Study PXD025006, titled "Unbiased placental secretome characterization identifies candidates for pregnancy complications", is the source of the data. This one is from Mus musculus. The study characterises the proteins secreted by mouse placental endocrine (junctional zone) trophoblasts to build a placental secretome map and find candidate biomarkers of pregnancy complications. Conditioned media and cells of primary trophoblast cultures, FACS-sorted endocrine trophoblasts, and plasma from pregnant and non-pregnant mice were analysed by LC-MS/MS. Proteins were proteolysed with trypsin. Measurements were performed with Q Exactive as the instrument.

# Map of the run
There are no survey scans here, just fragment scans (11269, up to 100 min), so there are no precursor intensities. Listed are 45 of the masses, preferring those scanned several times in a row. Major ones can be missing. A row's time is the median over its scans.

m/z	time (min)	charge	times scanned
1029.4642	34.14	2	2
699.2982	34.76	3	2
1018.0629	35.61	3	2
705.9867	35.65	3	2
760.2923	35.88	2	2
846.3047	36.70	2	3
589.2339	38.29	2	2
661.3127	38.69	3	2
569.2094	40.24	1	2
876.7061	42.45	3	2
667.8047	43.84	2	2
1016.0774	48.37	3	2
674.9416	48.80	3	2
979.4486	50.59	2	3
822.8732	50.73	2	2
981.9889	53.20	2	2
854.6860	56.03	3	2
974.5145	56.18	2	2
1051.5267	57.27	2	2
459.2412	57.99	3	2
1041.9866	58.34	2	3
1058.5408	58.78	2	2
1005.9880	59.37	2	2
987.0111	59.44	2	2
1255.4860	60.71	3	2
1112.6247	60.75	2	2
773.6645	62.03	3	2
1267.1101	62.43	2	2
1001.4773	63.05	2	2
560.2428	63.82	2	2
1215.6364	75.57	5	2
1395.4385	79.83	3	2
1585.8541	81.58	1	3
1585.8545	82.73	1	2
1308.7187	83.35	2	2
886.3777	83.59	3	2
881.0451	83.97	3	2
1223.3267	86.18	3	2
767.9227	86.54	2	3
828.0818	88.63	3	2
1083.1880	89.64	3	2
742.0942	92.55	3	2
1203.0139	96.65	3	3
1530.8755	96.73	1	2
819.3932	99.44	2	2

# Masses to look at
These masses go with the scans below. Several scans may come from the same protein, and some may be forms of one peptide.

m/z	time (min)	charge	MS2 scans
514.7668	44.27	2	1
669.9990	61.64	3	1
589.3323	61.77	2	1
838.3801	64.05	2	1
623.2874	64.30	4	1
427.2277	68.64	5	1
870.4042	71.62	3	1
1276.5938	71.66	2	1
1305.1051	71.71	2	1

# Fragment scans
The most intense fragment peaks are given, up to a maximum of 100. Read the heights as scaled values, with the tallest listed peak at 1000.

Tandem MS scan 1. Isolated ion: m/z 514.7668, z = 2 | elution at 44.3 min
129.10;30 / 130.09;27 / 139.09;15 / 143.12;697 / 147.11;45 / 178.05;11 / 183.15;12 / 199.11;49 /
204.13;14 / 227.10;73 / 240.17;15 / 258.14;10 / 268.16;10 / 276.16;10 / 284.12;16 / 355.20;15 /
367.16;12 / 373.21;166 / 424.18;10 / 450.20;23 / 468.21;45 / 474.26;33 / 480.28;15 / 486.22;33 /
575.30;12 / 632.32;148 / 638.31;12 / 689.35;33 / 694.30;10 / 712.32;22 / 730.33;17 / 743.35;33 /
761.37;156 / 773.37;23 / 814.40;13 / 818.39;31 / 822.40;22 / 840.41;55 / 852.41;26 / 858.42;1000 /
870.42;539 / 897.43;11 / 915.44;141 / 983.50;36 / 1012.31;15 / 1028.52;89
Leading candidate: [Carbamidomethyl]-LPEGTTPEK (70%)
From: Serotransferrin (Tf, Q921I1), if the peptide is right
Fragment matches: 858.42 is y8; 143.12 is a1; 373.21 is y3; 761.37 is y7; 632.32 is y6; 1028.52 is precursor; 227.10 is internal PE; 840.41 is y8-H2O; 199.11 is internal TP; 147.11 is y1; 486.22 is internal PEGTT; 743.35 is y7-H2O; 474.26 is y4; 129.10 is y1-H2O; 130.09 is y1-NH3; 284.12 is internal PEG; 240.17 is a2; 355.20 is y3-H2O; 638.31 is b6-H2O; 575.30 is y5; 276.16 is y2; 258.14 is y2-H2O; 268.16 is b2

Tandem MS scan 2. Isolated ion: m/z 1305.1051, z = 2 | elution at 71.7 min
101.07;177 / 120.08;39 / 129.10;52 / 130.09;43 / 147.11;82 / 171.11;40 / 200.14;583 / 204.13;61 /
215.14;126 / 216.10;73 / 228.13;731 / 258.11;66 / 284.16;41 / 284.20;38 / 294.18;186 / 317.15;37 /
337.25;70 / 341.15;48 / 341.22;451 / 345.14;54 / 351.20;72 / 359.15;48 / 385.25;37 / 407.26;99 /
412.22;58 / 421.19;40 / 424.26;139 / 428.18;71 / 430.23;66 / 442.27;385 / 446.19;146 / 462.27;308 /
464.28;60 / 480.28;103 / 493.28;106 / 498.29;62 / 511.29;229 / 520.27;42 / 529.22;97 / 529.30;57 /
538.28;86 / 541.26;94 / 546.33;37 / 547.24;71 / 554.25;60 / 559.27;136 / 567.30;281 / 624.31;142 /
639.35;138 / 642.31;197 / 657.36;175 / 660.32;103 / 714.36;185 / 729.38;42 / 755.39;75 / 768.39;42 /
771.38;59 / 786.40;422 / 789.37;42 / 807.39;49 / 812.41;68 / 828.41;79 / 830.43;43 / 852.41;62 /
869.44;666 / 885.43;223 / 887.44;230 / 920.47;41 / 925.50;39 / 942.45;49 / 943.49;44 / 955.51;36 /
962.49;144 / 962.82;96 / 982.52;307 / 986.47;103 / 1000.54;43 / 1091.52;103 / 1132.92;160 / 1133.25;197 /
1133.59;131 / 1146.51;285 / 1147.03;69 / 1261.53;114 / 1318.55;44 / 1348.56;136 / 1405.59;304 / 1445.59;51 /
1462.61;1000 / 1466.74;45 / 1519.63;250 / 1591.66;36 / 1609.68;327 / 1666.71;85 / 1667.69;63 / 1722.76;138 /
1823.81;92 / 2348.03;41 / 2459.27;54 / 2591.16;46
Leading candidate: [Carbamidomethyl]-AVLTSQETLFGGSDC[Carbamidomethyl]TGNFC[Carbamidomethyl]LFK (75%)
From: Serotransferrin (Tf, Q921I1), if the peptide is right
Fragment matches: 1462.61 is y13; 228.13 is b2; 869.44 is b8-H2O; 200.14 is a2; 341.22 is b3; 786.40 is b7; 442.27 is b4; 1609.68 is y14; 982.52 is b9-H2O; 1405.59 is y12; 1146.51 is y9; 567.30 is y4; 887.44 is b8; 511.29 is b5-H2O; 885.43 is y7; 294.18 is y2; 714.36 is y5; 101.07 is a1; 657.36 is b6; 446.19 is internal TSQE; 424.26 is b4-H2O; 639.35 is b6-H2O; 1722.76 is y15; 1348.56 is y11; 215.14 is internal LT; 1261.53 is y10; 986.47 is y8; 407.26 is y3; 1823.81 is y16; 147.11 is y1; 828.41 is y6; 216.10 is internal SQ; 258.11 is internal QE; 430.23 is internal LTSQ; 529.30 is b5; 345.14 is internal SQE; 129.10 is y1-H2O; 1445.59 is y13-NH3; 359.15 is internal QET; 341.15 is internal QET-H2O; 1000.54 is b9; 130.09 is y1-NH3; 768.39 is b7-H2O; 421.19 is internal FC[Carbamidomethyl]L; 120.08 is immonium F; 317.15 is internal TSQ; 1591.66 is y14-H2O

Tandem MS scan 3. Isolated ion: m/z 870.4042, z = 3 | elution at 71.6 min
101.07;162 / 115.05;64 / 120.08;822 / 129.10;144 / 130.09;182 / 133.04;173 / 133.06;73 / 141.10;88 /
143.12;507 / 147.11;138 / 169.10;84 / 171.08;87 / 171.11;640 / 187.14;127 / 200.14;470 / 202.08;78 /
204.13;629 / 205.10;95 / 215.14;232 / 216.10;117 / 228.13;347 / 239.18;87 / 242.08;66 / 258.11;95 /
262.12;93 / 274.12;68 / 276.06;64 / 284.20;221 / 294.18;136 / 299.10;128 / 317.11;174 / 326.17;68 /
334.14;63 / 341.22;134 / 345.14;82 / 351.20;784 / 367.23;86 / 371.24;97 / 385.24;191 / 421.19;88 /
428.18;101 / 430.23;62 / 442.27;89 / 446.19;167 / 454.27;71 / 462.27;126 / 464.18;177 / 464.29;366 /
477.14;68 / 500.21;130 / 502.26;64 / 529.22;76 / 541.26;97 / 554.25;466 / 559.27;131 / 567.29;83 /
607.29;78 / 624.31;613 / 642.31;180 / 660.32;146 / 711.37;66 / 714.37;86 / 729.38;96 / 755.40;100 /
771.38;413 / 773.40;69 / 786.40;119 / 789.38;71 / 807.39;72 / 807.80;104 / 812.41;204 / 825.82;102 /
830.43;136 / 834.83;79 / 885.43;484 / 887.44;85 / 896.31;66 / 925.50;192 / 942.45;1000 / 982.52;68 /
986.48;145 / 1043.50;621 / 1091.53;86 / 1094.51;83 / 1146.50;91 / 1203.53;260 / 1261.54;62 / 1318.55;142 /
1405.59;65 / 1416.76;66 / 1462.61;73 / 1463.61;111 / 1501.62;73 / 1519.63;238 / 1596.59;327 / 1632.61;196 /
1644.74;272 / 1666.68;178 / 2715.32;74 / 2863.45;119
Leading candidate: unidentified

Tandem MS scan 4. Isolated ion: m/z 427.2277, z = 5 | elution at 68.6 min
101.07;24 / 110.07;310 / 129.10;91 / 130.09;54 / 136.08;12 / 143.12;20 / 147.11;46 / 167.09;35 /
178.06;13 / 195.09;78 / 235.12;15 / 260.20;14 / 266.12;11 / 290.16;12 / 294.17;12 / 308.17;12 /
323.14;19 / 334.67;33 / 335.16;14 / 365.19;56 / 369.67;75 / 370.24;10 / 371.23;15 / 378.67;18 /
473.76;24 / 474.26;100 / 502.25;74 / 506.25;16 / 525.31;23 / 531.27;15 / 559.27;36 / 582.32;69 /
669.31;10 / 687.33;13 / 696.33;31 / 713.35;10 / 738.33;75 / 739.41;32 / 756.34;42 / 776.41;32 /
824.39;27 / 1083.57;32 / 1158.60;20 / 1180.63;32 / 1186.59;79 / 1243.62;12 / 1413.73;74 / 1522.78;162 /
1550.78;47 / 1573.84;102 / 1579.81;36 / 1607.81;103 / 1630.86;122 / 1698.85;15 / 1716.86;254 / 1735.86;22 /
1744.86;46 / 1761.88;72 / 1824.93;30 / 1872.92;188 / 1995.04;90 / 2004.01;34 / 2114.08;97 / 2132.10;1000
Leading candidate: HGLGHGHQKPHGLGHGHQLK (99%)
From: Kininogen-1 (Kng1, O08677)
Fragment matches: 2132.10 is precursor; 110.07 is immonium H; 1716.86 is a17; 1872.92 is b18; 1522.78 is a15; 1630.86 is y15; 1607.81 is b16; 1573.84 is y14; 474.26 is a5; 129.10 is y1-H2O; 1995.04 is y19; 1186.59 is b11; 195.09 is b2; 502.25 is b5; 1413.73 is b14; 365.19 is b4; 130.09 is y1-NH3; 1550.78 is b15; 147.11 is y1; 1744.86 is b17; 559.27 is b6; 1579.81 is a16; 167.09 is a2; 1083.57 is y10; 776.41 is y7; 1180.63 is y11; 696.33 is b7; 1824.93 is y17; 824.39 is b8; 473.76 is y9(2+); 525.31 is y4; 1158.60 is a11; 323.14 is internal GHQ; 235.12 is internal PH; 371.23 is y3-NH3; 260.20 is y2; 308.17 is b3; 290.16 is b3-H2O; 1243.62 is b12; 266.12 is internal HQ; 370.24 is y3-H2O

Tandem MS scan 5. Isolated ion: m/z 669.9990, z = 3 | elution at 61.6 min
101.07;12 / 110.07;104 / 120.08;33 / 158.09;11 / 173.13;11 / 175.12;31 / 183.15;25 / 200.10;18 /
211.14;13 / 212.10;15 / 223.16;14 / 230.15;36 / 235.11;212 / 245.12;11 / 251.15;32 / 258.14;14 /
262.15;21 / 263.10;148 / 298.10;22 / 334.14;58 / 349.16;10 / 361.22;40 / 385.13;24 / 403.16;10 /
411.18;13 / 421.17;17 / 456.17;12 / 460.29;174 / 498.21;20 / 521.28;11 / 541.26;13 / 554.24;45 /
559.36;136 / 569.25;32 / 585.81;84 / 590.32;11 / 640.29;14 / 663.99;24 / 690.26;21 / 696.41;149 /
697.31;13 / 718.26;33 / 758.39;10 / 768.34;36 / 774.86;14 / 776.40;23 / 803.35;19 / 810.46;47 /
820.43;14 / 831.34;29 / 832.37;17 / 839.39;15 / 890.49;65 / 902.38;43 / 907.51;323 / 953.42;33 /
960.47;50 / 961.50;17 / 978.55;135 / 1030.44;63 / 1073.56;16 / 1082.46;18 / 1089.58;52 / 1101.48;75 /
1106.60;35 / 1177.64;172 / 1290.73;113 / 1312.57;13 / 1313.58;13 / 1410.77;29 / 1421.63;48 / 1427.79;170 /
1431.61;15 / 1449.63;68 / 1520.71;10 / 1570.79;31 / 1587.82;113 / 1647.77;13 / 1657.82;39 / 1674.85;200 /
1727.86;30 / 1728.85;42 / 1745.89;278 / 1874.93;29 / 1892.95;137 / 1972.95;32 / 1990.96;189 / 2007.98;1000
Leading candidate: DFASC[Carbamidomethyl]HLAQAPNHVVVSR (99%)
From: Serotransferrin (Tf, Q921I1)
Fragment matches: 2007.98 is precursor; 907.51 is y8; 1745.89 is y16; 235.11 is a2; 1674.85 is y15; 460.29 is y4; 1177.64 is y11; 1427.79 is y13; 696.41 is y6; 263.10 is b2; 1892.95 is y17; 559.36 is y5; 978.55 is y9; 1290.73 is y12; 1587.82 is y14; 110.07 is immonium H; 1101.48 is b10; 1449.63 is b13; 890.49 is y8-NH3; 1030.44 is b9; 334.14 is b3; 1089.58 is y10-NH3; 1421.63 is a13; 810.46 is y7; 902.38 is b8; 1728.85 is y16-H2O 13C; 361.22 is y3; 1657.82 is y15-NH3; 1106.60 is y10; 120.08 is immonium F; 718.26 is b6; 251.15 is internal HL; 175.12 is y1; 1570.79 is y14-NH3; 1727.86 is y16-H2O; 1410.77 is y13-NH3; 1874.93 is y17-H2O; 831.34 is b7; 385.13 is internal SC[Carbamidomethyl]H; 663.99 is precursor-H2O(3+); 298.10 is internal C[Carbamidomethyl]H; 690.26 is a6; 262.15 is y2; 498.21 is internal SC[Carbamidomethyl]HL; 803.35 is a7; 200.10 is internal AQ; 421.17 is b4; 212.10 is internal PN; 1431.61 is b13-H2O; 223.16 is internal HL-CO; 774.86 is b14(2+); 1312.57 is b12; 1647.77 is b15; 411.18 is internal C[Carbamidomethyl]HL; 101.07 is immonium Q; 456.17 is internal ASC[Carbamidomethyl]H; 245.12 is y2-NH3; 158.09 is y1-NH3; 403.16 is b4-H2O; 349.16 is internal PNH

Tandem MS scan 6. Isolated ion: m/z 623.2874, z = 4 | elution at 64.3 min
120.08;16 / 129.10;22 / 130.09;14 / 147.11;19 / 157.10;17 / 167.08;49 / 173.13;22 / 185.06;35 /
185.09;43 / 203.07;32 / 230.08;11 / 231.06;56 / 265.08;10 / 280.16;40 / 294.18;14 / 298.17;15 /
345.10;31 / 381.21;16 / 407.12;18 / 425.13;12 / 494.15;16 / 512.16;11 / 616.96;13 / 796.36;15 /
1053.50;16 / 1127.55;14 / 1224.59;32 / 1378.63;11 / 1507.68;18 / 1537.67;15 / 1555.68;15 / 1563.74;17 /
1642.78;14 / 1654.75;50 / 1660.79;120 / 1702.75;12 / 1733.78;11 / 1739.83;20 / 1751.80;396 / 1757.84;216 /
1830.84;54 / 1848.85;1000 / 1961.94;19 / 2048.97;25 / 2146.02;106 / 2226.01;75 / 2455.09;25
Leading candidate: DDNPSLPPVERPEAEAMC[Carbamidomethyl]TSFK (75%)
Fragment matches: 1751.80 is y15; 2146.02 is y19; 231.06 is b2; 1830.84 is b17-H2O; 1654.75 is y14; 167.08 is internal PS-H2O; 185.09 is internal PS; 280.16 is internal PSL-H2O; 203.07 is a2; 345.10 is b3; 2048.97 is y18; 129.10 is y1-H2O; 1961.94 is y17; 147.11 is y1; 157.10 is internal PS-CO; 120.08 is immonium F; 381.21 is y3; 298.17 is internal PSL; 1537.67 is y13-H2O; 1555.68 is y13; 294.18 is y2; 130.09 is y1-NH3; 616.96 is y16(3+); 425.13 is b4-NH3; 230.08 is internal DN; 1733.78 is y15-H2O; 512.16 is b5-NH3

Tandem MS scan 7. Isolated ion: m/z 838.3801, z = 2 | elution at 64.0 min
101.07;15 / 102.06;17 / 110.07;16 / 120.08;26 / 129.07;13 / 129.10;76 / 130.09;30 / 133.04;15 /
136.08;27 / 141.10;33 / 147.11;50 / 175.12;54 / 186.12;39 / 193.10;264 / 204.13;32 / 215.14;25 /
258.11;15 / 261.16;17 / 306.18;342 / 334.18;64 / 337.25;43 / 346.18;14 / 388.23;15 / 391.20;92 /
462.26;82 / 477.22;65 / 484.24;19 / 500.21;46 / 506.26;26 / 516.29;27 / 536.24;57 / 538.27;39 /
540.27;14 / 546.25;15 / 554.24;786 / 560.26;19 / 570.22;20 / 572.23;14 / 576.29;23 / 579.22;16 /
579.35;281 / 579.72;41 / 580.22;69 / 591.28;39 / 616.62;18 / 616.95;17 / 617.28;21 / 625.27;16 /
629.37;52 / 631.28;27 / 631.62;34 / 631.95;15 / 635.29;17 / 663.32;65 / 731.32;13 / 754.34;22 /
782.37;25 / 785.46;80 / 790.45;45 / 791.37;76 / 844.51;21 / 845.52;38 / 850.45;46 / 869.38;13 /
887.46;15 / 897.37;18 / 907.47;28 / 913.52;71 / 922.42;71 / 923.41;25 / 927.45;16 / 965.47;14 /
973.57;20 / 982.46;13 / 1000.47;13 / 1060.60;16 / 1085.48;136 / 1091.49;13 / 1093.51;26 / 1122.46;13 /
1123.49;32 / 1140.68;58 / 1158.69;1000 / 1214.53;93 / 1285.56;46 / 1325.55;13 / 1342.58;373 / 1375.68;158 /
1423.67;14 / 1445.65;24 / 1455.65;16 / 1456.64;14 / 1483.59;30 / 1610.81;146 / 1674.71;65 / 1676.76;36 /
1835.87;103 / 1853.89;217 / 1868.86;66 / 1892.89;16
Leading candidate: [Carbamidomethyl]-YLGAEYMQSVGNMR (70%)
From: Serotransferrin (Tf, Q921I1), if the peptide is right
Fragment matches: 1342.58 is y12; 306.18 is a2; 193.10 is a1; 1085.48 is y9; 1214.53 is y10; 391.20 is b3; 922.42 is y8; 663.32 is y6; 477.22 is y4; 334.18 is b2; 175.12 is y1; 1285.56 is y11; 591.28 is b5; 136.08 is immonium Y; 576.29 is y5; 754.34 is b6; 102.06 is immonium E; 101.07 is immonium Q; 258.11 is internal GAE; 1325.55 is y12-NH3

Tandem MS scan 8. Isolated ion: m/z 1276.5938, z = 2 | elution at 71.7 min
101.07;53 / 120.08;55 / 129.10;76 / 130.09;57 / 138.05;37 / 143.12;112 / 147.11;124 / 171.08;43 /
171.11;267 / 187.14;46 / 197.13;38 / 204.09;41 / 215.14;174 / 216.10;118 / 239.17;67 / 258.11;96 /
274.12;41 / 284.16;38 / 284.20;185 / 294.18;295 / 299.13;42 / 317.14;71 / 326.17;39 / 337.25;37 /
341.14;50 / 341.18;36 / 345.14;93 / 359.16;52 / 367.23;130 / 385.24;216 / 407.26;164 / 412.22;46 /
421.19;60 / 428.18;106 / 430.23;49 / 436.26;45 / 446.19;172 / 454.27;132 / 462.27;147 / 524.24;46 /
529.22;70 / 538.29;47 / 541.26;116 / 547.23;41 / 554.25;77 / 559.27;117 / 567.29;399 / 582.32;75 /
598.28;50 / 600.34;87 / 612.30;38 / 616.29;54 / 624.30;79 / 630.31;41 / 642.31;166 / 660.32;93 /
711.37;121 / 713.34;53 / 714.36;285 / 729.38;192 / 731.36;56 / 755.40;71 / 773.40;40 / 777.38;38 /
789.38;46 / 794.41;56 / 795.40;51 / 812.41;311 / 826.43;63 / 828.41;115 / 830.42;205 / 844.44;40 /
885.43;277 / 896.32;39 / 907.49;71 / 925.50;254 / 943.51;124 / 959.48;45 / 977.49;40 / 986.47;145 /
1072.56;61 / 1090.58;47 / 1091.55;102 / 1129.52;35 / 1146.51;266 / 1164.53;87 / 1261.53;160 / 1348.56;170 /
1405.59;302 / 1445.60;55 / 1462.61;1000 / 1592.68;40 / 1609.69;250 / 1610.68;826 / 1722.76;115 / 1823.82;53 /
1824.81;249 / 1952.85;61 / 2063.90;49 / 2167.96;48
Leading candidate: AVLTSQETLFGGSDC[Carbamidomethyl]TGNFC[Carbamidomethyl]LFK (99%)
From: Serotransferrin (Tf, Q921I1)
Fragment matches: 1462.61 is y13; 567.29 is y4; 812.41 is b8-H2O; 1405.59 is y12; 294.18 is y2; 714.36 is y5; 885.43 is y7; 171.11 is b2; 1146.51 is y9; 925.50 is b9-H2O; 1609.69 is y14; 385.24 is b4; 830.42 is b8; 729.38 is b7; 284.20 is b3; 215.14 is internal LT; 446.19 is internal TSQE; 1348.56 is y11; 407.26 is y3; 1261.53 is y10; 986.47 is y8; 454.27 is b5-H2O; 367.23 is b4-H2O; 147.11 is y1; 943.51 is b9; 711.37 is b7-H2O; 216.10 is internal SQ; 828.41 is y6; 1722.76 is y15; 143.12 is a2; 258.11 is internal QE; 345.14 is internal SQE; 600.34 is b6; 129.10 is y1-H2O; 582.32 is b6-H2O; 317.14 is internal TSQ; 1952.85 is y17; 1072.56 is b10-H2O; 421.19 is internal FC[Carbamidomethyl]L; 130.09 is y1-NH3; 120.08 is immonium F; 101.07 is immonium Q; 1823.82 is y16; 359.16 is internal QET; 341.14 is internal QET-H2O; 2063.90 is y18-NH3; 430.23 is internal LTSQ; 2167.96 is y19; 1090.58 is b10; 187.14 is internal LT-CO; 299.13 is internal TSQ-H2O; 274.12 is internal C[Carbamidomethyl]L; 197.13 is internal LT-H2O

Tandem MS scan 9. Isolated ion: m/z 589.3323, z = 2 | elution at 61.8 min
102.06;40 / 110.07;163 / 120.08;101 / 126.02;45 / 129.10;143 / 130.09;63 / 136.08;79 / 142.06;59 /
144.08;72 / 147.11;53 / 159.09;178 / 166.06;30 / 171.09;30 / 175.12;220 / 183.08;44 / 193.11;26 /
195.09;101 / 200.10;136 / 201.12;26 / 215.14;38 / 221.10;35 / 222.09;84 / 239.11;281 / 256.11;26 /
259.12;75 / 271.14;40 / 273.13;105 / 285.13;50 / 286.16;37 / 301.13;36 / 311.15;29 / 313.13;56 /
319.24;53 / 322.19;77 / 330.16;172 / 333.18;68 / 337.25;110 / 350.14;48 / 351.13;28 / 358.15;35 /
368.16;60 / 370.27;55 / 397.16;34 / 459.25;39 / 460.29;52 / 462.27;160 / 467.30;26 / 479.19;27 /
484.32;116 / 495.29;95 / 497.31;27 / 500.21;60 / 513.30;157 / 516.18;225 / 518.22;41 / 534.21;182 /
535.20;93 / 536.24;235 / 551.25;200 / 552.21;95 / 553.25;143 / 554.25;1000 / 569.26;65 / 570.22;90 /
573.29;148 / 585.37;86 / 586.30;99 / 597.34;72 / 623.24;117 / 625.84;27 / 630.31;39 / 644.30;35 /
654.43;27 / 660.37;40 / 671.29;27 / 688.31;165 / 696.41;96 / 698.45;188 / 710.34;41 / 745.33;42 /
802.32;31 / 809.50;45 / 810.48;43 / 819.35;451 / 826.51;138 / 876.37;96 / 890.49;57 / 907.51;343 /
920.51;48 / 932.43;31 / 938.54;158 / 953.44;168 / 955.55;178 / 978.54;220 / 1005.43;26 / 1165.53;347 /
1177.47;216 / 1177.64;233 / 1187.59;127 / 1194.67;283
Leading candidate: AQAPNHVVVSR (35%)
From: Serotransferrin (Tf, Q921I1), if the peptide is right
Fragment matches: 907.51 is y8; 1177.64 is precursor; 978.54 is y9; 175.12 is y1; 110.07 is immonium H; 200.10 is b2; 696.41 is y6; 890.49 is y8-NH3; 460.29 is y4; 183.08 is b2-NH3; 271.14 is b3

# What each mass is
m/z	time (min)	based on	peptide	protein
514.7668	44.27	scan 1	[Carbamidomethyl]-LPEGTTPEK (uncertain)	Tf, if the peptide is right
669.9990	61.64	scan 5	DFASC[Carbamidomethyl]HLAQAPNHVVVSR	Tf
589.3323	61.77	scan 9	AQAPNHVVVSR (only a guess)	Tf, if the peptide is right
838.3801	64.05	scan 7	[Carbamidomethyl]-YLGAEYMQSVGNMR (uncertain)	Tf, if the peptide is right
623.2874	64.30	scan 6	DDNPSLPPVERPEAEAMC[Carbamidomethyl]TSFK (uncertain)	-
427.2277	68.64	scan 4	HGLGHGHQKPHGLGHGHQLK	Kng1
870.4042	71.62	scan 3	unlabelled	-
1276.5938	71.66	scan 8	AVLTSQETLFGGSDC[Carbamidomethyl]TGNFC[Carbamidomethyl]LFK	Tf
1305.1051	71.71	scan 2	[Carbamidomethyl]-AVLTSQETLFGGSDC[Carbamidomethyl]TGNFC[Carbamidomethyl]LFK (uncertain)	Tf, if the peptide is right

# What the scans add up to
- Scans 5 and 8: 2 peptides of Serotransferrin (Tf, Q921I1). These scans cover residues 593-610 and 619-641 of its 697 residues. Scans 1, 2, 7 and 9 may belong here too.